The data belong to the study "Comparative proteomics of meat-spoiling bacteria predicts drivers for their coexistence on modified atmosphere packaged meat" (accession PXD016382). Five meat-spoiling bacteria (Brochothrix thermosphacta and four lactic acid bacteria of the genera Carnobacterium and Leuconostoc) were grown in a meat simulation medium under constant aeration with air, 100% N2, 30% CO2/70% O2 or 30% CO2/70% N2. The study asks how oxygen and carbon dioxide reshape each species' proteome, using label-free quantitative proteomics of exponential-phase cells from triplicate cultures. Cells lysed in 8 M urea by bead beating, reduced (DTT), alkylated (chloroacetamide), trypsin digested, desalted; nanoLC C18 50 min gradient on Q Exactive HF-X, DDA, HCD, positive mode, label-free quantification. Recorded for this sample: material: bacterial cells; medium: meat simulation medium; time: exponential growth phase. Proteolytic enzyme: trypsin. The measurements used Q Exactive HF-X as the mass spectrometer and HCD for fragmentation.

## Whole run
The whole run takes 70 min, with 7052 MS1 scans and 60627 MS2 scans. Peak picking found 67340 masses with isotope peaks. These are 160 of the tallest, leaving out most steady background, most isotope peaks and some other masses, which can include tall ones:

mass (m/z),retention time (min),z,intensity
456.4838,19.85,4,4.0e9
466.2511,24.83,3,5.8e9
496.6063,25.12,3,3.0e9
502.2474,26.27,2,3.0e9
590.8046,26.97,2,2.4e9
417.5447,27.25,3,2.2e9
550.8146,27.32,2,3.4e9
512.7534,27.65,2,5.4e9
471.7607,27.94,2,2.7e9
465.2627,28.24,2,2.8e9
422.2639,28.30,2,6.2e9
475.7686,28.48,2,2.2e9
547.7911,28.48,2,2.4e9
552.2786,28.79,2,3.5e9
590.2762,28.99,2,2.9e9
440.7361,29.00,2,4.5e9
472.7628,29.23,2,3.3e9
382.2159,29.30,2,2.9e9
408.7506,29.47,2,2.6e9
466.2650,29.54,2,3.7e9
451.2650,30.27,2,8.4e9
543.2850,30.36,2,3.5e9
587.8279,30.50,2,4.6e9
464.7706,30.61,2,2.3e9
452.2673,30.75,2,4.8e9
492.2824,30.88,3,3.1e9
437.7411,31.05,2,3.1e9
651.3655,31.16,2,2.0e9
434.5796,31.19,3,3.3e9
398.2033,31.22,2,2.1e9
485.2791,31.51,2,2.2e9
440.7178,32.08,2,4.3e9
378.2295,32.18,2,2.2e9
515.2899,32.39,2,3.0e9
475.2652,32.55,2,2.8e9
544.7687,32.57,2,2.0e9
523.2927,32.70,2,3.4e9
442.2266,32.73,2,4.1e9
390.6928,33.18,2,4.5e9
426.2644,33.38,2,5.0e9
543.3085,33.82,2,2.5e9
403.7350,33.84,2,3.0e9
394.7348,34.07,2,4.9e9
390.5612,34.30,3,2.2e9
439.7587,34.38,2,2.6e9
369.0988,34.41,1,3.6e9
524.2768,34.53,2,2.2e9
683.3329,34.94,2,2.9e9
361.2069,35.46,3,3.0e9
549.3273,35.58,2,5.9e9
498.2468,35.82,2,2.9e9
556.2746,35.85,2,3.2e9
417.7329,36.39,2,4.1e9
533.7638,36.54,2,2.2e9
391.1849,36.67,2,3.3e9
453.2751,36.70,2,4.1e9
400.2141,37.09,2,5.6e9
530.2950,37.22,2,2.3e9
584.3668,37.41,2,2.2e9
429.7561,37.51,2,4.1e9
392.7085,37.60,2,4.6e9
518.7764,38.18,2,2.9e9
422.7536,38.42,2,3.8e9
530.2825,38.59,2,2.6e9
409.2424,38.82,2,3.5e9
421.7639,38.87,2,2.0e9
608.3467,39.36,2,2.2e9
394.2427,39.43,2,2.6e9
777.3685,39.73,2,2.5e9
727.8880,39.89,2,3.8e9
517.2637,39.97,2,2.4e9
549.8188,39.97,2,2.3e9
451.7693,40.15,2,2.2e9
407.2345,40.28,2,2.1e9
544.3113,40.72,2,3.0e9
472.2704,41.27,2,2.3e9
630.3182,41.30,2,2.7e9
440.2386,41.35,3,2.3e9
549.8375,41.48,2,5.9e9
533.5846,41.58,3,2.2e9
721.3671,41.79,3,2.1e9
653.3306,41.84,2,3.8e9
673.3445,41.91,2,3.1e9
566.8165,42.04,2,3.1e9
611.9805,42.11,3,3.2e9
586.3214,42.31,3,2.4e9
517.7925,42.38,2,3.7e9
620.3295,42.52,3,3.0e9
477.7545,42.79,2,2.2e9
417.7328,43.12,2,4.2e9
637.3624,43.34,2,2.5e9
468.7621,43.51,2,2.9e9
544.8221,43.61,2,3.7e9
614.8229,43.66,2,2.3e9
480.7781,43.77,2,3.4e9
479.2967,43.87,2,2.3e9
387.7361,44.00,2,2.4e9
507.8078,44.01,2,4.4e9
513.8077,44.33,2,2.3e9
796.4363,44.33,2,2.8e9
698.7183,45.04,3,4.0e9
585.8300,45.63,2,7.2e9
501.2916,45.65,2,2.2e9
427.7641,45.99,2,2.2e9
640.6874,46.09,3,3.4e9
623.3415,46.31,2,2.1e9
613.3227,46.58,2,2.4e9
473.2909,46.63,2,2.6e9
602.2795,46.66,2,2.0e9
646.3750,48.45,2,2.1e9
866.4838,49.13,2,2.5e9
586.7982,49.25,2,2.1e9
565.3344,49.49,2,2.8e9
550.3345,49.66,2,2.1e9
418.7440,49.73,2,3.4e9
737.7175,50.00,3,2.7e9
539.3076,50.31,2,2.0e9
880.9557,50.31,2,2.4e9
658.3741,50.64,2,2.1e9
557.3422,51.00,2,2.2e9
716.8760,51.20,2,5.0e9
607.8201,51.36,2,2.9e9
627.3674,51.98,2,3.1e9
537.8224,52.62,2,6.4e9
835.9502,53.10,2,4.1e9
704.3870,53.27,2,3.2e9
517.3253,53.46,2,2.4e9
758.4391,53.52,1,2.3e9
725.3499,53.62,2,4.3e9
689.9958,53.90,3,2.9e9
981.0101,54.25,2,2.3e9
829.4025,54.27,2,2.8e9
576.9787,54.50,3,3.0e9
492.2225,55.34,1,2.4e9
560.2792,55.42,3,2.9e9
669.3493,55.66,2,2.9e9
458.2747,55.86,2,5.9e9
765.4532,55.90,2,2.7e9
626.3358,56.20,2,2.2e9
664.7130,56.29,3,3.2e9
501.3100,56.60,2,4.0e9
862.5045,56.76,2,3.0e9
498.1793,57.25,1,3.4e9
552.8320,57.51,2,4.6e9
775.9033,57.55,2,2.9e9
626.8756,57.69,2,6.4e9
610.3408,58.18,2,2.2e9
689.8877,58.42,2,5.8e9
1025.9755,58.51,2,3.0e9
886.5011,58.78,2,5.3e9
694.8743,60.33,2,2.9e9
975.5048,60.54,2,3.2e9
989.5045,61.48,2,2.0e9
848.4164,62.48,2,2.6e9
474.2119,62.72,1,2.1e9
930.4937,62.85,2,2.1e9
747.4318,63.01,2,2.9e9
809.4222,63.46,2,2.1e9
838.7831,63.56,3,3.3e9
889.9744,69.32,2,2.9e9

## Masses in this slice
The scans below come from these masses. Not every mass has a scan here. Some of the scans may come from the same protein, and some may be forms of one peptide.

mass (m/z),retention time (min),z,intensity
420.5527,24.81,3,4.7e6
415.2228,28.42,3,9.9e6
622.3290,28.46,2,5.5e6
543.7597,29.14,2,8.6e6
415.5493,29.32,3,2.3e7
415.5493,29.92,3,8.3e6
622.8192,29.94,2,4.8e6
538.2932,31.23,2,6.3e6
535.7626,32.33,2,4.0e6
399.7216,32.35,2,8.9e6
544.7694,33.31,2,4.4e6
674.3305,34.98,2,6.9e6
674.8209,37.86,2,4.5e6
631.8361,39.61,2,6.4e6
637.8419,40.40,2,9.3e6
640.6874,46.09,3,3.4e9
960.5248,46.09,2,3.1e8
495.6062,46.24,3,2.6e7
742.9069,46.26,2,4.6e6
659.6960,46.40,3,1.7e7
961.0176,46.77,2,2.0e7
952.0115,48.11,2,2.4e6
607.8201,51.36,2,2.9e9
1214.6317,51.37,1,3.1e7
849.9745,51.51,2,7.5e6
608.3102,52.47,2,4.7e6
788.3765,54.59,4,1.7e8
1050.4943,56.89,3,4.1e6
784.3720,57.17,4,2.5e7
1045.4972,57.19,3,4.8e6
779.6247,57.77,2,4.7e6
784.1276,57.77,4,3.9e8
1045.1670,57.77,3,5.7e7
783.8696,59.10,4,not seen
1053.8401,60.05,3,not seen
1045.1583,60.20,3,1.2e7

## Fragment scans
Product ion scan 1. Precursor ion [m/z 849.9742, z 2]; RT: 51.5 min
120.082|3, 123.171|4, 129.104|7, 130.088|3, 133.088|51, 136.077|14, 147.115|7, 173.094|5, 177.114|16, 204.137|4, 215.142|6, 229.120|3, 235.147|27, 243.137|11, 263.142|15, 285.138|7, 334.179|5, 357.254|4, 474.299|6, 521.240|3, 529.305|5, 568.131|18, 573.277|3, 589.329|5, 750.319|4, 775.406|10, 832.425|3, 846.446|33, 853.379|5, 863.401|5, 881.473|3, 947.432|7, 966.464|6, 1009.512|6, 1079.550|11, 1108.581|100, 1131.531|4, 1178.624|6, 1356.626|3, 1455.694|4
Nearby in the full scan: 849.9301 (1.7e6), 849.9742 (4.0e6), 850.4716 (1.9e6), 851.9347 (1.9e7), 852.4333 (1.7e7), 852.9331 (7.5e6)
Assignment: ARGAKAQDLTLPDWR picked at isotope +1
Confidence in the match: 0.60
Runners-up: TRSSVQEKVYYPIK picked at isotope +1, probability 0.05
Fragment assignments (first sequence):
- y4+, 573.277

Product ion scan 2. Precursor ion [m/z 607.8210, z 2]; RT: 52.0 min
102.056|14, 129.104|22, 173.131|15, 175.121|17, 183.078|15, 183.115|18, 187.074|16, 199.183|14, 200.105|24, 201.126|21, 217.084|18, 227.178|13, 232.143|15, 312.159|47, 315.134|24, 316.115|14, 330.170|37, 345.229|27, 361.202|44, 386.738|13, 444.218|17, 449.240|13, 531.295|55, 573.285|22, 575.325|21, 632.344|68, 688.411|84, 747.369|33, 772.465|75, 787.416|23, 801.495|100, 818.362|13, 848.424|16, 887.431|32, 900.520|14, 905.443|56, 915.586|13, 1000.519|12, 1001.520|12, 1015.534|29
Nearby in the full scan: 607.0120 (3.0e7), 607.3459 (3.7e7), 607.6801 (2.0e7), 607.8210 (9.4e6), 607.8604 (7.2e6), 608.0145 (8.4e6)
Assignment: AQDLTLPDWR
Confidence in the match: 0.99
Fragment assignments:
- y1+, 175.121
- b2-NH3+, 183.078
- b2+, 200.105
- b3+, 315.134
- y2+, 361.202
- y4+, 573.285
- y6+, 787.416
- y8+, 1015.534
Apparently also in the isolation window: KPVSYLLLGTDTGELGR, charge 3, m/z 607.01; its peaks: y2+ 232.143, y3+ 345.229, y5+ 531.295, b5+ 575.325, y6+ 632.344, b6+ 688.411, y7+ 747.369, b7+ 801.495, y8+ 848.424, y9+ 905.443

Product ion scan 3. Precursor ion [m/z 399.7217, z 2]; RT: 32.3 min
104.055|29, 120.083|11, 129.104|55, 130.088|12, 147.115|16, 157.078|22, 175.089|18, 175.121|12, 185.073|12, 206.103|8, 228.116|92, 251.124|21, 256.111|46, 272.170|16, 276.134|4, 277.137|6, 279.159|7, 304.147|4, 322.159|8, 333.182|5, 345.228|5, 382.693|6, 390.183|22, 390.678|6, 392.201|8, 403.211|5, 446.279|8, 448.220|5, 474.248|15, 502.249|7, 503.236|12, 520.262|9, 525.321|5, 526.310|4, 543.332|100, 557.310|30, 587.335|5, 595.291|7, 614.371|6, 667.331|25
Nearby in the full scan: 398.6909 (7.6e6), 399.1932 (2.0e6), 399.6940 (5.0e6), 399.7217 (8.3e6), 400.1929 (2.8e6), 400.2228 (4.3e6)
Assignment: NPIANGGR
Confidence in the match: 0.80
Fragment assignments:
- y1+, 175.121
- y4+, 403.211
- y5+, 474.248
- y6+, 587.335

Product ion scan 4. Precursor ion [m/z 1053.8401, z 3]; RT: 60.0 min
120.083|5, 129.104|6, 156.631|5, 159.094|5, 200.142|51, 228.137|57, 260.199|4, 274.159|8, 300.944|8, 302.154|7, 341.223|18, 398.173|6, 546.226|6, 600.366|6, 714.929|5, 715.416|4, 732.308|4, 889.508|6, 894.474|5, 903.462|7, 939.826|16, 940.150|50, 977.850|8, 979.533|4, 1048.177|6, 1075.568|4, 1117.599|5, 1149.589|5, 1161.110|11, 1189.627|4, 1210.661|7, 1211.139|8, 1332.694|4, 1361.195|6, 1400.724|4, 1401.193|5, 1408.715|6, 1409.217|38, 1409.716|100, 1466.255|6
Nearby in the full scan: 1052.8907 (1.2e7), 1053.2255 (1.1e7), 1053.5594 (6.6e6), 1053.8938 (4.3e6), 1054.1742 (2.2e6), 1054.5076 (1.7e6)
Assignment: [Delta:H(2)C(2)]-QFEDWMNSYKPEELFNADGSLKDELK
Confidence in the match: 0.40
Fragment assignments:
- immonium F, 120.083
- y1-H2O+, 129.104
- immonium W, 159.094
- y2+, 260.199
- a2+, 274.159
- b2+, 302.154
- b4+, 546.226
- b5+, 732.308
- y8+, 889.508
- y10+, 1075.568
- y11+, 1189.627

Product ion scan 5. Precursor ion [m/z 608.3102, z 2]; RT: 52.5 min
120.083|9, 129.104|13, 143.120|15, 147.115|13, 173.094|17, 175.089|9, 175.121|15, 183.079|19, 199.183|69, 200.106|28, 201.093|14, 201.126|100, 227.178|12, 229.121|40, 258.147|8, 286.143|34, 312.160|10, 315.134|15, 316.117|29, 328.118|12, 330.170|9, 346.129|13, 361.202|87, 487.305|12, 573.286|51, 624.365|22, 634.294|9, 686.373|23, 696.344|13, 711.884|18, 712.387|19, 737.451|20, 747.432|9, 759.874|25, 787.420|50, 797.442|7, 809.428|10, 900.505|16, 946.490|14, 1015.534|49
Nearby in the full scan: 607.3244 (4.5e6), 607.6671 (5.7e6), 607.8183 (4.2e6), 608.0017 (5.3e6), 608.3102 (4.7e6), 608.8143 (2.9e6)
Compared with scan 2, this peptide measures about 0.98 Da heavier. Shared peaks include scan 2's y1+, y2+, y4+, y6+ and y8+. Moved by the same mass: scan 2's b3+ to 316.117.
Assignment: AQ[Deamidated]DLTLPDWR
Confidence in the match: 0.50
Runners-up: AQDLTLPDWR picked at isotope +1, probability 0.45
Fragment assignments (first sequence):
- a2+, 173.094
- y1+, 175.121
- b2-H2O+, 183.079
- internal DLT-H2O, 312.160
- b3+, 316.117
- internal DLT, 330.170
- y2+, 361.202
- y4+, 573.286
- y5+, 686.373
- y6+, 787.420
- y7+, 900.505
- y8+, 1015.534

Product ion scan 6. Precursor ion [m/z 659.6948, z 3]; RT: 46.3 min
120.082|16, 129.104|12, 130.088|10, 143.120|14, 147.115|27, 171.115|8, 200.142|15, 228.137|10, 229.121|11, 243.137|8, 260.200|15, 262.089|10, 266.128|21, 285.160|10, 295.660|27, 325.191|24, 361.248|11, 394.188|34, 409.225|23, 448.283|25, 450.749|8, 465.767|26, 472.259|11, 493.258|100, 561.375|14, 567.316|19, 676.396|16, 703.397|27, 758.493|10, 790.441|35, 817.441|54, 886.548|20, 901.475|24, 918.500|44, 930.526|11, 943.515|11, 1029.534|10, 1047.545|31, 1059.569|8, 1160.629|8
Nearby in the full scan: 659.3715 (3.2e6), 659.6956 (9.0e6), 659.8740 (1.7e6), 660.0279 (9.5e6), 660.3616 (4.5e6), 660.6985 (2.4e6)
Assignment: [Carbamidomethyl]-AHQVPLNLEQNDLSTLK
Confidence in the match: 0.55
Runners-up: AH[Carbamidomethyl]QVPLNLEQNDLSTLK, probability 0.20
Fragment assignments (first sequence):
- y1-H2O+, 129.104
- y1-NH3+, 130.088
- y1+, 147.115
- internal QV-CO, 200.142
- internal QV, 228.137
- internal DL, 229.121
- internal LE, 243.137
- y2+, 260.200
- b2+, 266.128
- b5++, 295.660
- internal QVP, 325.191
- y3+, 361.248
- b3+, 394.188
- b7++, 409.225
- y4+, 448.283
- y8-H2O++, 450.749
- b8++, 465.767
- b4+, 493.258
- internal PLNLE, 567.316
- y6+, 676.396
- b6+, 703.397
- y7+, 790.441
- b7+, 817.441
- y8-NH3+, 901.475
- y8+, 918.500
- b8+, 930.526
- y9-H2O+, 1029.534
- y9+, 1047.545
- b9+, 1059.569
- y10+, 1160.629

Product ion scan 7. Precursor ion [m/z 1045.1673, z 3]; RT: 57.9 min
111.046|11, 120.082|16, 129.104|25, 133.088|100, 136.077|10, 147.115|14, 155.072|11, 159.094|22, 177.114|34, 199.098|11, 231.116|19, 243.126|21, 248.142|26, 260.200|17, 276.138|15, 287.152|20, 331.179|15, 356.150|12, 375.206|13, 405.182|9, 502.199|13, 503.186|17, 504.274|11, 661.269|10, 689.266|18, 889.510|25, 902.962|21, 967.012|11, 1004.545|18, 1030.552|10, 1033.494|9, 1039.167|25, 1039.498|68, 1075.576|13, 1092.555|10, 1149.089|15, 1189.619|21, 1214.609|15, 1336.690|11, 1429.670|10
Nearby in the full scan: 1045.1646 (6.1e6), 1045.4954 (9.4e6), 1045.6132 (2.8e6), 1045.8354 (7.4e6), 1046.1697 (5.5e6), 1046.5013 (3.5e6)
Assignment: QFEDWMNSYKPEELFNADGSLKDELK
Confidence in the match: 0.99
Fragment assignments:
- immonium F, 120.082
- y1-H2O+, 129.104
- immonium Y, 136.077
- y1+, 147.115
- immonium W, 159.094
- a2+, 248.142
- y2+, 260.200
- b2+, 276.138
- internal PEE, 356.150
- internal LFN, 375.206
- b3+, 405.182
- b4-H2O+, 502.199
- b4-NH3+, 503.186
- y4+, 504.274
- b5-NH3+, 689.266
- y8+, 889.510
- y16++, 902.962
- y17++, 967.012
- y9+, 1004.545
- precursor-H2O+++, 1039.167
- precursor-NH3+++, 1039.498
- y10+, 1075.576
- y20++, 1149.089
- y11+, 1189.619
- y21++, 1214.609
- y12+, 1336.690
- y24++, 1429.670

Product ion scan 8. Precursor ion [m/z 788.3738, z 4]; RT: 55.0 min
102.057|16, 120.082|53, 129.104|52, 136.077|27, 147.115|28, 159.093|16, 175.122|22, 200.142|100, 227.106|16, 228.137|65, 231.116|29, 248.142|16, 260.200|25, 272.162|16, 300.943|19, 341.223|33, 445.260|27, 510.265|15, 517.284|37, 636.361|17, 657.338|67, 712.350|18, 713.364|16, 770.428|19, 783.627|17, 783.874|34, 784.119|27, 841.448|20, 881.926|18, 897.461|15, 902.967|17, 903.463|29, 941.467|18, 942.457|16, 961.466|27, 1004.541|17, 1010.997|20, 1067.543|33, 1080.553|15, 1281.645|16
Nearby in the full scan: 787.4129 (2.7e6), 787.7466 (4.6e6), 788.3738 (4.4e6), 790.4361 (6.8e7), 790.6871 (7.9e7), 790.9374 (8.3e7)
Assignment: QFEDWM[Oxidation]NSYKPEELFNADGSLKDELK picked at isotope +1
Confidence in the match: 0.25
Runners-up: QFEDWM[Oxidation]N[Deamidated]SYKPEELFNADGSLKDELK, probability 0.20; QFEDW[Oxidation]MN[Deamidated]SYKPEELFNADGSLKDELK, probability 0.05; QFEDWM[Oxidation]NSYKPEELFN[Deamidated]ADGSLKDELK, probability 0.05
Fragment assignments (first sequence):
- immonium E, 102.057
- immonium F, 120.082
- y1-H2O+, 129.104
- immonium Y, 136.077
- y1+, 147.115
- immonium W, 159.093
- a2+, 248.142
- y2+, 260.200
- y8++, 445.260
- precursor-H2O++++, 783.627
- precursor-NH3++++, 783.874
- precursor-NH3++++ isotope, 784.119
- y16++, 902.967
- y16++ isotope, 903.463
- y9+, 1004.541

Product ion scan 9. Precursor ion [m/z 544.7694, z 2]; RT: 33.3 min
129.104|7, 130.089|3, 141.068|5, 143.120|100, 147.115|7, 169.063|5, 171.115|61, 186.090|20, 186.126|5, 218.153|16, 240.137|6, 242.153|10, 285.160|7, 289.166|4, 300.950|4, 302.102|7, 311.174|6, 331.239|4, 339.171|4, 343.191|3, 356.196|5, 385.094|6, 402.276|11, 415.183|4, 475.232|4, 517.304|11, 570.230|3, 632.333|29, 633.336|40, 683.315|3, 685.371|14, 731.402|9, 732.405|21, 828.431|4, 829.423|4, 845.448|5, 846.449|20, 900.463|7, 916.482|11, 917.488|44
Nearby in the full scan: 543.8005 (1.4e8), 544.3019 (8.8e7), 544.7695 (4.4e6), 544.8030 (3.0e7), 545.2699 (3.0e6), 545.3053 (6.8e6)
Assignment: no reliable match

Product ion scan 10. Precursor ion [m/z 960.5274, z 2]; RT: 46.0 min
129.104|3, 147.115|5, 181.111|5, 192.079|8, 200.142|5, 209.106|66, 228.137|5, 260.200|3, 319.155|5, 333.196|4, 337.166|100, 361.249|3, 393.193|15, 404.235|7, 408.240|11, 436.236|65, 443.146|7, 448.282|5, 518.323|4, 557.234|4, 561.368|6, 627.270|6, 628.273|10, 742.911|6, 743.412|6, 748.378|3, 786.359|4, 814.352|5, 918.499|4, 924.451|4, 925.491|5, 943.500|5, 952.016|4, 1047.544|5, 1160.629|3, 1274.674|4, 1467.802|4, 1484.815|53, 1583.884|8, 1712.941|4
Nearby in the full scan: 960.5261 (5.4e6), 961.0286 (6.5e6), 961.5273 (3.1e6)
Assignment: AHQVPLNLEQNDLSTLK
Confidence in the match: 0.99
Fragment assignments:
- y1-H2O+, 129.104
- y1+, 147.115
- a2+, 181.111
- internal QV-CO, 200.142
- b2+, 209.106
- internal QV, 228.137
- y2+, 260.200
- b3-H2O+, 319.155
- b3+, 337.166
- y3+, 361.249
- a4+, 408.240
- b4+, 436.236
- y4+, 448.282
- y5+, 561.368
- y13++, 742.911
- y13++ isotope, 743.412
- y8+, 918.499
- precursor-NH3++, 952.016
- y9+, 1047.544
- y10+, 1160.629
- y11+, 1274.674
- y13+, 1484.815
- y14+, 1583.884

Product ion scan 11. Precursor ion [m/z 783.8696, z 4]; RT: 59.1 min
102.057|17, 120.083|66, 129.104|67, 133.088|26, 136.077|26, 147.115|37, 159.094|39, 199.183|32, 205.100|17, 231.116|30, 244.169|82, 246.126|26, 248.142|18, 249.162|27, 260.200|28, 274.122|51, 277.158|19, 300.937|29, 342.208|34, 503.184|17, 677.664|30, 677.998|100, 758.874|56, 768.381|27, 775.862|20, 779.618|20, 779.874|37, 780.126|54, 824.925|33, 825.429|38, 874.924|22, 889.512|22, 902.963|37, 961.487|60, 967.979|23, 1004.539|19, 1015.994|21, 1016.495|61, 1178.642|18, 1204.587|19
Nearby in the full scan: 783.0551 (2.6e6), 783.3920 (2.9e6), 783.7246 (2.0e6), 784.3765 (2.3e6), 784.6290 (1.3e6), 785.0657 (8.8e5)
Compared with scan 7, the neutral mass is about 1.03 Da lighter. Shared peaks include that scan's y1+, y2+, y8+, y9+ and y16++.
Assignment: [Gln->pyro-Glu]-QFEDWM[Oxidation]NSYKPEELFNADGSLKDELK
Confidence in the match: 0.60
Fragment assignments:
- immonium E, 102.057
- immonium F, 120.083
- y1-H2O+, 129.104
- immonium Y, 136.077
- y1+, 147.115
- immonium W, 159.094
- a2+, 231.116
- y2+, 260.200
- b4+, 503.184
- precursor-NH3++++, 779.618
- precursor-NH3++++ isotope, 779.874
- precursor-NH3++++ 2nd isotope, 780.126
- y8+, 889.512
- y16++, 902.963
- y9+, 1004.539

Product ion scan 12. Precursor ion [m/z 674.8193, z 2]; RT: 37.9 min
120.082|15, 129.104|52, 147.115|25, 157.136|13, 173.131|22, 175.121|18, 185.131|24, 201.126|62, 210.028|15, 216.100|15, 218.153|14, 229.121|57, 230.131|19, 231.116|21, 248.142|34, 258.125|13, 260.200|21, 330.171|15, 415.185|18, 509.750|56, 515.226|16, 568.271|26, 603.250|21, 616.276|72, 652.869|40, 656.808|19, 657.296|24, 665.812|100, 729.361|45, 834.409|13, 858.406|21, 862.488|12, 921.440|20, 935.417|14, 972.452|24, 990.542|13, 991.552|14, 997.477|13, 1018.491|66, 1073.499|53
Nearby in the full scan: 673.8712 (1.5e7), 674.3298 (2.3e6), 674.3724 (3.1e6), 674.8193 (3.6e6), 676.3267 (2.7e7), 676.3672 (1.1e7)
Assignment: QFTNEITNEN[Ammonia-loss]R
Confidence in the match: 0.35
Runners-up: QFTNEITN[Ammonia-loss]ENR, probability 0.35
Fragment assignments (first sequence):
- immonium F, 120.082
- y1+, 175.121
- a2+, 248.142
- b2-H2O+, 258.125
- y4+, 515.226
- b5-NH3+, 603.250
- y5+, 616.276
- precursor-H2O++, 665.812
- y6+, 729.361
- b7+, 834.409
- y7+, 858.406
- y8+, 972.452
- y9+, 1073.499

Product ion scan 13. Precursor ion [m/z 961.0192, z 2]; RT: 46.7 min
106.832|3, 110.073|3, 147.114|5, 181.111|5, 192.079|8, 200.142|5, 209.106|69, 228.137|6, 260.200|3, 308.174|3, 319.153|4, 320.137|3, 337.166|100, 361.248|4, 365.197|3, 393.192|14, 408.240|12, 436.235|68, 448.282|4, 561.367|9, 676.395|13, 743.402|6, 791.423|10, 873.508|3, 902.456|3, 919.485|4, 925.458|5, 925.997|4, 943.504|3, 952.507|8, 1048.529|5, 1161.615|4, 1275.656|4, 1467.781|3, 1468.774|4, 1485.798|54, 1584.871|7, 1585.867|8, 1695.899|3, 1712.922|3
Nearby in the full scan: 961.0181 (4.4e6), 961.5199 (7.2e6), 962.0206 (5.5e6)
Relative to scan 10, the neutral mass is about 0.98 Da heavier. The peaks in common include that scan's b2+, b3+, b4+, y1+, y2+, y3+, y4+ and y5+. Moved by the same mass: that scan's y8+ to 919.485, y9+ to 1048.529, y10+ to 1161.615, y11+ to 1275.656, y13+ to 1485.798.
Assignment: AHQVPLNLEQN[Deamidated]DLSTLK
Confidence in the match: 0.99
Fragment assignments:
- immonium H, 110.073
- y1+, 147.114
- a2+, 181.111
- internal QV-CO, 200.142
- b2+, 209.106
- internal QV, 228.137
- y2+, 260.200
- b3-H2O+, 319.153
- b3-NH3+, 320.137
- b3+, 337.166
- y3+, 361.248
- internal HQV, 365.197
- a4+, 408.240
- b4+, 436.235
- y4+, 448.282
- y5+, 561.367
- y6+, 676.395
- y13++, 743.402
- y7+, 791.423
- b8+, 873.508
- y8-NH3+, 902.456
- y8+, 919.485
- precursor-NH3++, 952.507
- y9+, 1048.529
- y10+, 1161.615
- y11+, 1275.656
- y13-H2O+, 1467.781
- y13-NH3+, 1468.774
- y13+, 1485.798
- y14+, 1584.871
- y14+ isotope, 1585.867
- y15-NH3+, 1695.899
- y15+, 1712.922

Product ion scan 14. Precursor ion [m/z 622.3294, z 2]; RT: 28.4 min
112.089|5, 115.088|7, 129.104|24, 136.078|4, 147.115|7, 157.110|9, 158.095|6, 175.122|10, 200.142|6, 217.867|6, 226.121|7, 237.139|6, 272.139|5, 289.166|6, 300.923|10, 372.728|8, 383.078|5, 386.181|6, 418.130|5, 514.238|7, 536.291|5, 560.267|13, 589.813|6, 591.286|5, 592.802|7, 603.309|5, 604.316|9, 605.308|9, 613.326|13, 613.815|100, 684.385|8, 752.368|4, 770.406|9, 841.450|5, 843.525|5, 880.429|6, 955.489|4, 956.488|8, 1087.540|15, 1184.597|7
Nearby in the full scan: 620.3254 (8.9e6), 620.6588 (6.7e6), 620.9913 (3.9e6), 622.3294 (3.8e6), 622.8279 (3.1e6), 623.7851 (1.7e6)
Assignment: RMSANPIANGGR
Confidence in the match: 0.99
Fragment assignments:
- immonium R-NH3, 112.089
- y1-H2O+, 157.110
- y1-NH3+, 158.095
- y1+, 175.122
- y3-NH3+, 272.139
- y3+, 289.166
- y4-NH3+, 386.181
- b5+, 560.267
- precursor-H2O++, 613.326
- precursor-NH3++, 613.815
- y7+, 684.385
- b7+, 770.406
- b8+, 841.450
- b9+, 955.489
- y10+, 956.488
- y11+, 1087.540

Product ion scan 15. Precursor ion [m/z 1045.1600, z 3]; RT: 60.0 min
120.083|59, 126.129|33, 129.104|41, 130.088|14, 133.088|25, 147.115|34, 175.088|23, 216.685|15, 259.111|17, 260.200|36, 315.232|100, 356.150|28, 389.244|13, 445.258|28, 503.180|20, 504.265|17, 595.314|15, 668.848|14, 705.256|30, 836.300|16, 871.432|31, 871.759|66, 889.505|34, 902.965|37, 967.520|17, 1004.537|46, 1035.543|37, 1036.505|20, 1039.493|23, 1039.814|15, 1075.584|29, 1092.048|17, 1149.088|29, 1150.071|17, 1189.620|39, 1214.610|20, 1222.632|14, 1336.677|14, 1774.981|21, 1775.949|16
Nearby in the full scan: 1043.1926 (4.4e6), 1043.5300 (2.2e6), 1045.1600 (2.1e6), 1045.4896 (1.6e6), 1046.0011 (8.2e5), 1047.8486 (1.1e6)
Same precursor as scan 7, but 2 min later. Shared peaks include that scan's y8+, y9+, y10+, y11+, y12+, y16++, y20++ and y21++.
Assignment: QFEDWMNSYKPEELFNADGSLKDELK
Confidence in the match: 0.90
Fragment assignments:
- immonium F, 120.083
- y1-H2O+, 129.104
- y1-NH3+, 130.088
- y1+, 147.115
- b2-NH3+, 259.111
- y2+, 260.200
- internal PEE, 356.150
- y3+, 389.244
- y8++, 445.258
- b4-NH3+, 503.180
- y4+, 504.265
- y11++, 595.314
- y12++, 668.848
- y8+, 889.505
- y16++, 902.965
- y9+, 1004.537
- precursor-NH3+++, 1039.493
- y10+, 1075.584
- y19++, 1092.048
- y20++, 1149.088
- y11+, 1189.620
- y21++, 1214.610
- y12+, 1336.677

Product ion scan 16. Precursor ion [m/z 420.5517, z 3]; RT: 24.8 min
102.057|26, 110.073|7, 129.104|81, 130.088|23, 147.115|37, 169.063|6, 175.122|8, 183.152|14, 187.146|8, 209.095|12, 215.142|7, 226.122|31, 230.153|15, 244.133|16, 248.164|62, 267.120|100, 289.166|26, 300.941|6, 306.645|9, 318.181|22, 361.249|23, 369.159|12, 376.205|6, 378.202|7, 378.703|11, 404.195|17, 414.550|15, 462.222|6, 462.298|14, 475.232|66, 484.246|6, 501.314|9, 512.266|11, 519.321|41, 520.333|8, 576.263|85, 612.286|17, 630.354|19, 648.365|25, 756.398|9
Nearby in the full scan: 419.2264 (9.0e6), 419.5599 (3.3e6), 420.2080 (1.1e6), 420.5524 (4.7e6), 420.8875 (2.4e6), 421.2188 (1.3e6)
Relative to scan 14, this peptide measures about 15.99 Da heavier. The peaks in common include that scan's y1+ and y3+. Shifted by that mass: that scan's b5+ to 576.263.
Assignment: RM[Oxidation]SANPIANGGR
Confidence in the match: 0.85
Fragment assignments:
- y1+, 175.122
- y3+, 289.166
- precursor-H2O+++, 414.550
- b4+, 462.222
- b5+, 576.263

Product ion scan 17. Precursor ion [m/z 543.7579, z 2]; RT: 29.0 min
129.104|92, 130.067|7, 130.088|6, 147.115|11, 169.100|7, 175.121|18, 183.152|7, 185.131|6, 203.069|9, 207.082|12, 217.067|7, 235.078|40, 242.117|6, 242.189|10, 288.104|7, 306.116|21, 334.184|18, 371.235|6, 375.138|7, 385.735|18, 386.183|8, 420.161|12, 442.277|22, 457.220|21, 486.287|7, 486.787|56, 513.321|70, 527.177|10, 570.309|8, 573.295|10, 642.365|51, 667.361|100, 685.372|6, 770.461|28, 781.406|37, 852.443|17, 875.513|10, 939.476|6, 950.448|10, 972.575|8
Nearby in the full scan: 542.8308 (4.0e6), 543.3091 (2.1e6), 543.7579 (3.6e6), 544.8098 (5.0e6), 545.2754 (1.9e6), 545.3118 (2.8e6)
Assignment: M[Oxidation]SANPIAN[Ammonia-loss]GGR
Confidence in the match: 0.70
Fragment assignments:
- y1+, 175.121
- internal IA, 185.131
- a2+, 207.082
- b2-H2O+, 217.067
- b2+, 235.078
- b3-CH4SO+, 242.117
- b3-H2O+, 288.104
- b3+, 306.116
- y7++, 334.184
- y4+, 386.183
- b4+, 420.161
- y5+, 457.220
- y6+, 570.309
- y7+, 667.361
- y8+, 781.406
- y9+, 852.443
- y10+, 939.476

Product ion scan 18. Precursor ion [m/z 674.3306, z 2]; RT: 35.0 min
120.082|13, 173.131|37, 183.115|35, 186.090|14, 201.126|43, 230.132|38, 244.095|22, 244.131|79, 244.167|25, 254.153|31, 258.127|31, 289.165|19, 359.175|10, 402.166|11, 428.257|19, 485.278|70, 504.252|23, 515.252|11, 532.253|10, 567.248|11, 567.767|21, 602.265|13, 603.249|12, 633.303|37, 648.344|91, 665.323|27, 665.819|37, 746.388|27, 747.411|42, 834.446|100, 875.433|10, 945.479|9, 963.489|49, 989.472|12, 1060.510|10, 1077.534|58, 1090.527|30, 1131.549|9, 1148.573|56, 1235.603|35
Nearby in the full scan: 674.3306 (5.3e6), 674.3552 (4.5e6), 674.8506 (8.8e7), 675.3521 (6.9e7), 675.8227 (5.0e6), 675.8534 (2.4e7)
Assignment: QFT[Dehydrated]NEITNENR
Confidence in the match: 0.40
Fragment assignments:
- immonium F, 120.082
- b2-H2O+, 258.127
- y2+, 289.165
- b3+, 359.175
- y4+, 532.253
- b5+, 602.265
- y5+, 633.303
- precursor-H2O++, 665.323
- precursor-NH3++, 665.819
- y6+, 746.388
- y7+, 875.433
- y8+, 989.472

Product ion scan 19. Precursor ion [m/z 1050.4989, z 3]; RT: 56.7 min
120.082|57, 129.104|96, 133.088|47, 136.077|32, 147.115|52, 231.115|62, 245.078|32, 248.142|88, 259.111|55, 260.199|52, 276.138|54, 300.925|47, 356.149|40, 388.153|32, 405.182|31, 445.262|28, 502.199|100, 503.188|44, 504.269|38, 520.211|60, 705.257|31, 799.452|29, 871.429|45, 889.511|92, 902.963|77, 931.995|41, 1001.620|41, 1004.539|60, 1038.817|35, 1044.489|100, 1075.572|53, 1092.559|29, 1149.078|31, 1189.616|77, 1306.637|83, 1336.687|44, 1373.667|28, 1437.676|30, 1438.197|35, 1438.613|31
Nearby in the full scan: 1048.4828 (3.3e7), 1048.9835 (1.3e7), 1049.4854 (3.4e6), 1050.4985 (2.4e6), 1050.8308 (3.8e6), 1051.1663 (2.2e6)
Against scan 7, the neutral mass is about 15.99 Da heavier. Shared peaks include scan 7's y4+, y8+, y9+, y10+, y11+, y12+, y16++ and y20++. Shifted by that mass, divided by the ion's charge: that scan's y24++ to 1437.676.
Assignment: QFEDWM[Oxidation]NSYKPEELFNADGSLKDELK
Confidence in the match: 0.95
Fragment assignments:
- immonium F, 120.082
- y1-H2O+, 129.104
- immonium Y, 136.077
- y1+, 147.115
- internal ED, 245.078
- a2+, 248.142
- b2-NH3+, 259.111
- y2+, 260.199
- b2+, 276.138
- internal PEE, 356.149
- b3-NH3+, 388.153
- b3+, 405.182
- y8++, 445.262
- b4-H2O+, 502.199
- b4-NH3+, 503.188
- y4+, 504.269
- b4+, 520.211
- y8+, 889.511
- y16++, 902.963
- y9+, 1004.539
- precursor-H2O+++, 1044.489
- y10+, 1075.572
- y20++, 1149.078
- y11+, 1189.616
- y22-H2O++, 1306.637
- y12+, 1336.687
- y24++, 1437.676

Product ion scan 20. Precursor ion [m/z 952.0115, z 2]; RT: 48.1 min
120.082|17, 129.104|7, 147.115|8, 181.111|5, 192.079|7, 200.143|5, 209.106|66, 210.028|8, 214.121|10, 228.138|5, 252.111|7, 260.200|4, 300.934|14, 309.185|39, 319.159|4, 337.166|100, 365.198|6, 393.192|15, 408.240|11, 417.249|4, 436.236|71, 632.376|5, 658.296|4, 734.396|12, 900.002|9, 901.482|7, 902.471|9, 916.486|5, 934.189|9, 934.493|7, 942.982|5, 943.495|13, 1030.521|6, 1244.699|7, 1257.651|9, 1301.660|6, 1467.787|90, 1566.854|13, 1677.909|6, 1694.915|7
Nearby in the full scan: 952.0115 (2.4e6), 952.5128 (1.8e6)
Assignment: AHQVPLNLEQN[Ammonia-loss]DLSTLK
Confidence in the match: 0.45
Runners-up: AHQVPLNLEQ[Ammonia-loss]NDLSTLK, probability 0.20; AHQVPLN[Ammonia-loss]LEQNDLSTLK, probability 0.05
Fragment assignments (first sequence):
- y1-H2O+, 129.104
- y1+, 147.115
- a2+, 181.111
- internal QV-CO, 200.143
- b2+, 209.106
- internal QV, 228.138
- y2+, 260.200
- b3-H2O+, 319.159
- b3+, 337.166
- internal HQV, 365.198
- a4+, 408.240
- b4+, 436.236
- y13++, 734.396
- y8+, 901.482
- y16++, 916.486
- precursor-NH3++, 943.495
- y9+, 1030.521
- y11+, 1257.651
- y13+, 1467.787
- y14+, 1566.854
- y15+, 1694.915

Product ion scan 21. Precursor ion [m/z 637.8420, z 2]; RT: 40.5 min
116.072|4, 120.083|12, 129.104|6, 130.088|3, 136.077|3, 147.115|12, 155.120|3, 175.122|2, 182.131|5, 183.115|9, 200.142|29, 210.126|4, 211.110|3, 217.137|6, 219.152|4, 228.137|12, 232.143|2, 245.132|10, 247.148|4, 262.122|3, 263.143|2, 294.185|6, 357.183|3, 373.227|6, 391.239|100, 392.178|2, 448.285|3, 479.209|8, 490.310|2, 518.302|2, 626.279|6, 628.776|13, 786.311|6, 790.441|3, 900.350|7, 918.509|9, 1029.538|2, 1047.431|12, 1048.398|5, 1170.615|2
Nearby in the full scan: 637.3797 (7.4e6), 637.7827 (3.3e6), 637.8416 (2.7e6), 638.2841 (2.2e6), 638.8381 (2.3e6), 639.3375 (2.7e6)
Relative to scan 10, the neutral mass is about 645.37 Da lighter. The peaks in common include that scan's y1+, y4+ and y8+.
Assignment: NLEQNDLSTLK
Confidence in the match: 0.99
Fragment assignments:
- y1-H2O+, 129.104
- y1-NH3+, 130.088
- y1+, 147.115
- a2+, 200.142
- b2-H2O+, 210.126
- b2-NH3+, 211.110
- b2+, 228.137
- b3+, 357.183
- y4+, 448.285
- y7+, 790.441
- y8+, 918.509
- y9-H2O+, 1029.538

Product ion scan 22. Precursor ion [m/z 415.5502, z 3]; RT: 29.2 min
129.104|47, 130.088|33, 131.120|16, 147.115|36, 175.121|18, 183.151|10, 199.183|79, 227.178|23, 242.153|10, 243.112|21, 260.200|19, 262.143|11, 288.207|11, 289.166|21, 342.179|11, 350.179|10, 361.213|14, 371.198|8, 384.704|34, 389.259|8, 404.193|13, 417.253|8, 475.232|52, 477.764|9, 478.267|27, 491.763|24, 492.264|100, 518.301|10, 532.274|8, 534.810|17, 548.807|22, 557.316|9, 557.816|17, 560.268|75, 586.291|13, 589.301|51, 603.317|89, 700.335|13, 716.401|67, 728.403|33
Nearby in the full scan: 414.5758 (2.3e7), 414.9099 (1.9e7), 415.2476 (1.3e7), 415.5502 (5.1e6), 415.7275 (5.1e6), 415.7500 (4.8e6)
Against scan 14, this peptide measures about 0.98 Da heavier. The peaks in common include that scan's b5+, y1+ and y3+.
Assignment: RMSANPIAN[Deamidated]GGR
Confidence in the match: 0.85
Fragment assignments:
- y1+, 175.121
- y3+, 289.166
- y4+, 404.193
- y5+, 475.232
- a5+, 532.274
- b5+, 560.268

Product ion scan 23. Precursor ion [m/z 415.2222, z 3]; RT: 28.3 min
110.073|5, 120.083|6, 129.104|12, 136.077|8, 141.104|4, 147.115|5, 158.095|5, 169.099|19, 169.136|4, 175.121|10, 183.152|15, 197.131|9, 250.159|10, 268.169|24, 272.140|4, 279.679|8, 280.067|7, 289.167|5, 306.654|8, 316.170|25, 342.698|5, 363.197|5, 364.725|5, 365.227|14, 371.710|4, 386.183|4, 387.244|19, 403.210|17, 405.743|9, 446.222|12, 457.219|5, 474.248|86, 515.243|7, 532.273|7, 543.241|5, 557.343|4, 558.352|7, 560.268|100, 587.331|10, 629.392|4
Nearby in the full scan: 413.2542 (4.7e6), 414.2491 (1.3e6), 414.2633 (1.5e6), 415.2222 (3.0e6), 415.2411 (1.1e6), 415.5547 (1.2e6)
The same neutral mass as scan 14, in a different charge state and at about the same time. The peaks in common include scan 14's b5+, y1+ and y3+.
Assignment: RMSANPIANGGR
Confidence in the match: 0.99
Fragment assignments:
- y1-NH3+, 158.095
- y1+, 175.121
- y3-NH3+, 272.140
- y3+, 289.167
- y7++, 342.698
- y4-NH3+, 386.183
- y4+, 403.210
- b4+, 446.222
- y5-NH3+, 457.219
- y5+, 474.248
- a5+, 532.273
- b5-NH3+, 543.241
- b5+, 560.268
- y6+, 587.331

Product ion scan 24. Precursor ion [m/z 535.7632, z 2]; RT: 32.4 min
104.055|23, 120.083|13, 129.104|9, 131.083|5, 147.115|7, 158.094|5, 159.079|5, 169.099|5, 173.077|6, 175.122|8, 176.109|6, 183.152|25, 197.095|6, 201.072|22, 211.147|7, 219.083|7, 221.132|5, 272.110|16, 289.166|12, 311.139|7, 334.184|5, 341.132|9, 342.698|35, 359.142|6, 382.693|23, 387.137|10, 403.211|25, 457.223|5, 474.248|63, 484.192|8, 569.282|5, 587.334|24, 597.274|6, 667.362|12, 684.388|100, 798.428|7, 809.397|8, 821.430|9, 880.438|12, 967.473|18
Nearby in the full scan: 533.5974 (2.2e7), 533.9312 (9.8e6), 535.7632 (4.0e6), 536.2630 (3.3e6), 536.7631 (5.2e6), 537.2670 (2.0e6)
Relative to scan 14, this peptide measures about 173.13 Da lighter. The peaks in common include scan 14's y1+, y3+ and y7+. Moved by the same mass: that scan's b5+ to 387.137 (b4+ here), b7+ to 597.274 (b6+ here).
Assignment: MSAN[Ammonia-loss]PIANGGR
Confidence in the match: 0.75
Fragment assignments:
- immonium M, 104.055
- internal SA-CO, 131.083
- y1-NH3+, 158.094
- internal SA, 159.079
- y1+, 175.122
- internal PI-CO, 183.152
- b2-H2O+, 201.072
- internal PI, 211.147
- b2+, 219.083
- b3-H2O+, 272.110
- y3+, 289.166
- y7-NH3++, 334.184
- y7++, 342.698
- a4+, 359.142
- y8-NH3++, 382.693
- b4+, 387.137
- y4+, 403.211
- y5-NH3+, 457.223
- y5+, 474.248
- b5+, 484.192
- a6+, 569.282
- y6+, 587.334
- b6+, 597.274
- y7-NH3+, 667.362
- y7+, 684.388

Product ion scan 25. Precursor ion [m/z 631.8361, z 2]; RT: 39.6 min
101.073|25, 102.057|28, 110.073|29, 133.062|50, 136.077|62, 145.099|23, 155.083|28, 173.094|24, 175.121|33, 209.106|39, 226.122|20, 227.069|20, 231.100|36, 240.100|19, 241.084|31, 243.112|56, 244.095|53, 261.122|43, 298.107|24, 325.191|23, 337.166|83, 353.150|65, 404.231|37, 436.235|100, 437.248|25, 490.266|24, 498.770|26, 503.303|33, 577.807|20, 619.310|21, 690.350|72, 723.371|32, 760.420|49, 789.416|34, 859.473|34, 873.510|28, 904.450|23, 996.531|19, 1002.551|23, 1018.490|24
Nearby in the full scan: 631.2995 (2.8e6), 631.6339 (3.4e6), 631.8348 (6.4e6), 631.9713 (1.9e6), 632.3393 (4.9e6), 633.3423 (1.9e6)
Relative to scan 10, this peptide measures about 657.38 Da lighter. Recurring here: that scan's b2+, b3+ and b4+. Moved by the same mass: scan 10's y8+ to 261.122 (y2+ here).
Assignment: AHQVPLNLEQN
Confidence in the match: 0.99
Fragment assignments:
- immonium Q, 101.073
- immonium E, 102.057
- immonium H, 110.073
- y1+, 133.062
- b2+, 209.106
- y2-H2O+, 243.112
- y2-NH3+, 244.095
- y2+, 261.122
- internal QVP, 325.191
- b3+, 337.166
- b4+, 436.235
- b7+, 760.420
- b8+, 873.510
- b9+, 1002.551

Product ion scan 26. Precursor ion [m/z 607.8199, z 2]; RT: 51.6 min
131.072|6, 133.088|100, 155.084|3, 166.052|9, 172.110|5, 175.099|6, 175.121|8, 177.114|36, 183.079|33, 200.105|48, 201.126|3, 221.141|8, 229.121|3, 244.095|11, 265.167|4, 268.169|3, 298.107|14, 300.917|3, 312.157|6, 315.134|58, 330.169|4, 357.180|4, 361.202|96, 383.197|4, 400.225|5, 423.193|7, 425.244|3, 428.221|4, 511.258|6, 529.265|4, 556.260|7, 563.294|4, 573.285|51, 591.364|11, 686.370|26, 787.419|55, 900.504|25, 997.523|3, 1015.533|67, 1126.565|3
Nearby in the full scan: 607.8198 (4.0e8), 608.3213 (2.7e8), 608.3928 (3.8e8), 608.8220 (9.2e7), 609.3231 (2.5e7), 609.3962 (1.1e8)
The same precursor as scan 2 and at about the same time. The peaks in common include that scan's b2+, b3+, y1+, y2+, y4+, y6+ and y8+.
Assignment: AQDLTLPDWR
Confidence in the match: 0.99
Fragment assignments:
- a2+, 172.110
- y1+, 175.121
- b2-NH3+, 183.079
- b2+, 200.105
- internal DL-CO, 201.126
- internal DL, 229.121
- internal QD, 244.095
- b3-NH3+, 298.107
- internal DLT-H2O, 312.157
- b3+, 315.134
- internal DLT, 330.169
- internal QDL, 357.180
- y2+, 361.202
- a4+, 400.225
- b4+, 428.221
- b5-H2O+, 511.258
- b5+, 529.265
- y4-NH3+, 556.260
- y9-H2O++, 563.294
- y4+, 573.285
- y5+, 686.370
- y6+, 787.419
- y7+, 900.504
- y8-H2O+, 997.523
- y8+, 1015.533
- y9-NH3+, 1126.565

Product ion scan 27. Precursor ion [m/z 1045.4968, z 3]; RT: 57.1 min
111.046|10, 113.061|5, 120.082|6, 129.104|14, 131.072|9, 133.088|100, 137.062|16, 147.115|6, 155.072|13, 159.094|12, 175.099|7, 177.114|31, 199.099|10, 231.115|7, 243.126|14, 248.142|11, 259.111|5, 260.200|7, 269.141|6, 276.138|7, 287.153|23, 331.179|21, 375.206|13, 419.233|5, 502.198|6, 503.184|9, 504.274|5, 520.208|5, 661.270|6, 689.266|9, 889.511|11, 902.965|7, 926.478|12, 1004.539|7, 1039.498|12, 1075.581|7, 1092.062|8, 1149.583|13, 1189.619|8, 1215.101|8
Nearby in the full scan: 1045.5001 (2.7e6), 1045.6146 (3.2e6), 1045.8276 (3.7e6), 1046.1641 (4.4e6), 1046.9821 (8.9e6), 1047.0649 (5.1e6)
Against scan 7, the neutral mass is about 0.99 Da heavier. Recurring here: that scan's y1+, y2+, y4+, y8+, y9+, y10+, y11+ and y16++. Moved by the same mass, divided by the ion's charge: that scan's y20++ to 1149.583, y21++ to 1215.101.
Assignment: QFEDWMN[Deamidated]SYKPEELFNADGSLKDELK
Confidence in the match: 0.95
Fragment assignments:
- immonium F, 120.082
- y1-H2O+, 129.104
- y1+, 147.115
- immonium W, 159.094
- a2+, 248.142
- b2-NH3+, 259.111
- y2+, 260.200
- b2+, 276.138
- internal LFN, 375.206
- b4-H2O+, 502.198
- b4-NH3+, 503.184
- y4+, 504.274
- b4+, 520.208
- b5-NH3+, 689.266
- y8+, 889.511
- y16++, 902.965
- y9+, 1004.539
- precursor-H2O+++, 1039.498
- y10+, 1075.581
- y19++, 1092.062
- y20++, 1149.583
- y11+, 1189.619
- y21++, 1215.101

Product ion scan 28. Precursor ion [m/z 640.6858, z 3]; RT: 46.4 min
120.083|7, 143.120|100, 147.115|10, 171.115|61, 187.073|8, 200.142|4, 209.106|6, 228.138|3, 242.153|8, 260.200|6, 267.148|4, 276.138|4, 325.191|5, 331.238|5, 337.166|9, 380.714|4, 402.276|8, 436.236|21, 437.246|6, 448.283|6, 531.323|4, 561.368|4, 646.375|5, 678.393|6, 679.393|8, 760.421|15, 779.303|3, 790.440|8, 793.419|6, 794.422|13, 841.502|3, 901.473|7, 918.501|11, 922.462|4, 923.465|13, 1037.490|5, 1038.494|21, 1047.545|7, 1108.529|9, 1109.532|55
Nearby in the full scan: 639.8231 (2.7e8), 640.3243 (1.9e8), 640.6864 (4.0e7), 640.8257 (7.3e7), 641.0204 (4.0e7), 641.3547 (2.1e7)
The same neutral mass as scan 10, at another charge and at about the same time. Recurring here: scan 10's b3+, b4+, y1+, y2+, y4+, y5+, y8+ and y9+.
Assignment: AHQVPLNLEQNDLSTLK
Confidence in the match: 0.99
Fragment assignments:
- y1+, 147.115
- b2+, 209.106
- y2+, 260.200
- b5++, 267.148
- internal QVP, 325.191
- b3+, 337.166
- b7++, 380.714
- b4+, 436.236
- y4+, 448.283
- y5+, 561.368
- b6+, 646.375
- b7+, 760.421
- y7+, 790.440
- y8-NH3+, 901.473
- y8+, 918.501
- y9+, 1047.545
Apparently also in the isolation window: AVADEDFEAALK, charge 2, m/z 639.82; its peaks: b2+ 171.115, b3+ 242.153, y3+ 331.238, y4+ 402.276, y5+ 531.323, y6+ 678.393, y7+ 793.419, y8+ 922.462, y9+ 1037.490, y10+ 1108.529

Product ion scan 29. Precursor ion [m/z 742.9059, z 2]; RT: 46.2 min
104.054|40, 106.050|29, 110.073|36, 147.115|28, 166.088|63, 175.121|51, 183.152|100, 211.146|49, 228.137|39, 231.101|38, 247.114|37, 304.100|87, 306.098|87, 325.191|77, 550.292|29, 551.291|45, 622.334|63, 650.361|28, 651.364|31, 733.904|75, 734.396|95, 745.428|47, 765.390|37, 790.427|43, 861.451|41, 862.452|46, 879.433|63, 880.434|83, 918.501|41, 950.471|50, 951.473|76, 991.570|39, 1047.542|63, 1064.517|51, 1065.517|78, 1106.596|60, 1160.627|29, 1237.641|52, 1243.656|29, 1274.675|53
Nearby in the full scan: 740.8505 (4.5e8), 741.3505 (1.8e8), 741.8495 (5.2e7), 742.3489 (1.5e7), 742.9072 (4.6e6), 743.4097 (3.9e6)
Relative to scan 28, this peptide measures about 435.24 Da lighter. Recurring here: scan 28's y1+, y8+ and y9+. Moved by the same mass: scan 28's b7+ to 325.191 (b3+ here).
Assignment: PLNLEQNDLSTLK
Confidence in the match: 0.95
Fragment assignments:
- y1+, 147.115
- a2+, 183.152
- b2+, 211.146
- b3+, 325.191
- b5-NH3+, 550.292
- precursor-H2O++, 733.904
- precursor-NH3++, 734.396
- y8+, 918.501
- y9+, 1047.542
- y10+, 1160.627
- y11+, 1274.675

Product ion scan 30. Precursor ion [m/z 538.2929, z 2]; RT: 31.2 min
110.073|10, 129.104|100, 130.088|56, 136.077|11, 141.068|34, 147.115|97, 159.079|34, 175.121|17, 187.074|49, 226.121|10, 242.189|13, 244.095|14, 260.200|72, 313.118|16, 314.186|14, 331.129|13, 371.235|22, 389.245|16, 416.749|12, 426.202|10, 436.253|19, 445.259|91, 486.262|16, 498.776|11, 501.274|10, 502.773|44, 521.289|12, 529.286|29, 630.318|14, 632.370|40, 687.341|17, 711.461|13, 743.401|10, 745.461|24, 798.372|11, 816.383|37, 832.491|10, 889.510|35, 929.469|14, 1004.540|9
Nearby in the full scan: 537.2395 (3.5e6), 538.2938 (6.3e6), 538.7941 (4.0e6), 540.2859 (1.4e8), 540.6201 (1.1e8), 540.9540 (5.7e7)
Relative to scan 15, this peptide measures about 2057.89 Da lighter. Recurring here: scan 15's y1+, y2+, y3+, y8+, y8++ and y9+.
Assignment: ADGSLKDELK
Confidence in the match: 0.99
Fragment assignments:
- y1-H2O+, 129.104
- y1-NH3+, 130.088
- y1+, 147.115
- a2+, 159.079
- b2+, 187.074
- y2-H2O+, 242.189
- b3+, 244.095
- y2+, 260.200
- b4-H2O+, 313.118
- b4+, 331.129
- y3-H2O+, 371.235
- y3+, 389.245
- y7++, 416.749
- b5-H2O+, 426.202
- y8-H2O++, 436.253
- y8++, 445.259
- y4-H2O+, 486.262
- y9++, 502.773
- precursor-H2O++, 529.286
- y5+, 632.370
- b7+, 687.341
- y6+, 745.461
- b8-H2O+, 798.372
- b8+, 816.383
- y7+, 832.491
- y8+, 889.510
- b9+, 929.469
- y9+, 1004.540

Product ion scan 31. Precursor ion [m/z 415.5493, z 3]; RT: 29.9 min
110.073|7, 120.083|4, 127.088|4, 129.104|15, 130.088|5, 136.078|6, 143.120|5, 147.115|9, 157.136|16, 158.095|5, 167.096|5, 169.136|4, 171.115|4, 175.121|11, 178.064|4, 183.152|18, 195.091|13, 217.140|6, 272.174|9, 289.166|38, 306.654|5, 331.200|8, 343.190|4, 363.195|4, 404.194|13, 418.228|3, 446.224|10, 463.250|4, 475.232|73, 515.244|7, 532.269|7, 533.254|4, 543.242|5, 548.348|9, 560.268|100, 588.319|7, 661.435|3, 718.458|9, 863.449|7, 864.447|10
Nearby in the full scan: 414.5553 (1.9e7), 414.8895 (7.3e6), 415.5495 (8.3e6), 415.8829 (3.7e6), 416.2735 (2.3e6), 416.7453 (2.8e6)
The same precursor as scan 22. The peaks in common include that scan's b5+, y1+, y3+, y4+ and y5+.
Assignment: RMSANPIAN[Deamidated]GGR
Confidence in the match: 0.99
Fragment assignments:
- y1-NH3+, 158.095
- y1+, 175.121
- y3+, 289.166
- y7++, 343.190
- y4+, 404.194
- a4+, 418.228
- b4+, 446.224
- y5+, 475.232
- b5-NH3+, 543.242
- b5+, 560.268
- y6+, 588.319

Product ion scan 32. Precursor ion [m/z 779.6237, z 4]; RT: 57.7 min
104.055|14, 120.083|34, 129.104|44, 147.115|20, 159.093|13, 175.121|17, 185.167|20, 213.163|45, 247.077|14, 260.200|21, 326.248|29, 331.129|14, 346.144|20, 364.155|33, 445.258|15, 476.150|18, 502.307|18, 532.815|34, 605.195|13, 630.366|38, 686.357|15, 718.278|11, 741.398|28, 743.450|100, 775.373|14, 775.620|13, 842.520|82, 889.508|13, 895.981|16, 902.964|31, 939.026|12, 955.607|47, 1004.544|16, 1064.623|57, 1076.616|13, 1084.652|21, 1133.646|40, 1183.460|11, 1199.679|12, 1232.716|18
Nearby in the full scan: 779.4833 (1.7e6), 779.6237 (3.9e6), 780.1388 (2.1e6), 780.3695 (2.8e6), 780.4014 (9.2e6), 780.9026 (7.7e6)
Assignment: QFEDWMNS[Dehydrated]YKPEELFNADGSLKDELK
Confidence in the match: 0.15
Runners-up: QFED[Dehydrated]WMNSYKPEELFNADGSLKDELK, probability 0.15; QFE[Dehydrated]DWMNSYKPEELFNADGSLKDELK, probability 0.10
Fragment assignments (first sequence):
- immonium M, 104.055
- immonium F, 120.083
- y1-H2O+, 129.104
- y1+, 147.115
- immonium W, 159.093
- y2+, 260.200
- y8++, 445.258
- precursor-NH3++++, 775.373
- precursor-NH3++++ isotope, 775.620
- y8+, 889.508
- y16++, 902.964
- y9+, 1004.544
- b9+, 1183.460

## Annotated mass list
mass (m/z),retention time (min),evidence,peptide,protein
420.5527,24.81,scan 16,RM[Oxidation]SANPIANGGR,Phosphoketolase family protein (A0AB35G1H8)
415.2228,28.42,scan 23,RMSANPIANGGR,Phosphoketolase family protein (A0AB35G1H8)
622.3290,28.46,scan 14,RMSANPIANGGR,Phosphoketolase family protein (A0AB35G1H8)
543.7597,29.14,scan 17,M[Oxidation]SANPIAN[Ammonia-loss]GGR (uncertain),"Phosphoketolase family protein (A0AB35G1H8), if the peptide is right"
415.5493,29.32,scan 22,RMSANPIAN[Deamidated]GGR,Phosphoketolase family protein (A0AB35G1H8)
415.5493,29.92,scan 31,RMSANPIAN[Deamidated]GGR,Phosphoketolase family protein (A0AB35G1H8)
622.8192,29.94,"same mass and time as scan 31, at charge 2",RMSANPIAN[Deamidated]GGR,Phosphoketolase family protein (A0AB35G1H8)
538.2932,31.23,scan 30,ADGSLKDELK,Phosphoketolase family protein (A0AB35G1H8)
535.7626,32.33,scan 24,MSAN[Ammonia-loss]PIANGGR (uncertain),"Phosphoketolase family protein (A0AB35G1H8), if the peptide is right"
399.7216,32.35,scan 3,NPIANGGR (uncertain),"Phosphoketolase family protein (A0AB35G1H8), if the peptide is right"
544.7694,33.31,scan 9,unknown,-
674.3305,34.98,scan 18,QFT[Dehydrated]NEITNENR (only a guess),"Phosphoketolase family protein (A0AB35G1H8), if the peptide is right"
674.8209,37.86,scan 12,QFTNEITNEN[Ammonia-loss]R (only a guess),"Phosphoketolase family protein (A0AB35G1H8), if the peptide is right"
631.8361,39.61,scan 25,AHQVPLNLEQN,Phosphoketolase family protein (A0AB35G1H8)
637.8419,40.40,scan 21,NLEQNDLSTLK,Phosphoketolase family protein (A0AB35G1H8)
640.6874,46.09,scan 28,AHQVPLNLEQNDLSTLK,Phosphoketolase family protein (A0AB35G1H8)
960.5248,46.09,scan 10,AHQVPLNLEQNDLSTLK,Phosphoketolase family protein (A0AB35G1H8)
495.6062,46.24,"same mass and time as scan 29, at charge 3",PLNLEQNDLSTLK,Phosphoketolase family protein (A0AB35G1H8)
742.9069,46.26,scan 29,PLNLEQNDLSTLK,Phosphoketolase family protein (A0AB35G1H8)
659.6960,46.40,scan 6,[Carbamidomethyl]-AHQVPLNLEQNDLSTLK (uncertain),"Phosphoketolase family protein (A0AB35G1H8), if the peptide is right"
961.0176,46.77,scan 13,AHQVPLNLEQN[Deamidated]DLSTLK,Phosphoketolase family protein (A0AB35G1H8)
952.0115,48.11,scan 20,AHQVPLNLEQN[Ammonia-loss]DLSTLK (only a guess),"Phosphoketolase family protein (A0AB35G1H8), if the peptide is right"
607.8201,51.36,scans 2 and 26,AQDLTLPDWR,Phosphoketolase family protein (A0AB35G1H8)
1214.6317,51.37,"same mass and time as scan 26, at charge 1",AQDLTLPDWR,Phosphoketolase family protein (A0AB35G1H8)
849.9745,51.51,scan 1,ARGAKAQDLTLPDWR picked at isotope +1 (uncertain),"Phosphoketolase family protein (A0AB35G1H8), if the peptide is right"
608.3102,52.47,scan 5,AQ[Deamidated]DLTLPDWR (uncertain),Phosphoketolase family protein (A0AB35G1H8)
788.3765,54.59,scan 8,QFEDWM[Oxidation]NSYKPEELFNADGSLKDELK picked at isotope +1 (only a guess),"Phosphoketolase family protein (A0AB35G1H8), if the peptide is right"
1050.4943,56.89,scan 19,QFEDWM[Oxidation]NSYKPEELFNADGSLKDELK,Phosphoketolase family protein (A0AB35G1H8)
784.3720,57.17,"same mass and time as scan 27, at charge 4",QFEDWMN[Deamidated]SYKPEELFNADGSLKDELK,Phosphoketolase family protein (A0AB35G1H8)
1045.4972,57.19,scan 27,QFEDWMN[Deamidated]SYKPEELFNADGSLKDELK,Phosphoketolase family protein (A0AB35G1H8)
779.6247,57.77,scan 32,QFEDWMNS[Dehydrated]YKPEELFNADGSLKDELK (only a guess),"Phosphoketolase family protein (A0AB35G1H8), if the peptide is right"
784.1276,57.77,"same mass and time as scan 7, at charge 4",QFEDWMNSYKPEELFNADGSLKDELK,Phosphoketolase family protein (A0AB35G1H8)
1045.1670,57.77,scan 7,QFEDWMNSYKPEELFNADGSLKDELK,Phosphoketolase family protein (A0AB35G1H8)
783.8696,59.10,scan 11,[Gln->pyro-Glu]-QFEDWM[Oxidation]NSYKPEELFNADGSLKDELK (uncertain),"Phosphoketolase family protein (A0AB35G1H8), if the peptide is right"
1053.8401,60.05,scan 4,[Delta:H(2)C(2)]-QFEDWMNSYKPEELFNADGSLKDELK (only a guess),"Phosphoketolase family protein (A0AB35G1H8), if the peptide is right"
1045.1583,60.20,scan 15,QFEDWMNSYKPEELFNADGSLKDELK,Phosphoketolase family protein (A0AB35G1H8)

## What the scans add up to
- Scans 2, 5, 7, 10, 13, 14, 15, 16, 19, 21, 22, 23, 25, 26, 27, 28, 29, 30 and 31: 8 peptides of Phosphoketolase family protein (KII88_08430, A0AB35G1H8). These scans cover residues 314-356, 365-376 and 382-391 of its 817 residues. Scans 1, 3, 4, 6, 8, 11, 12, 17, 18, 20, 24 and 32 may belong here too.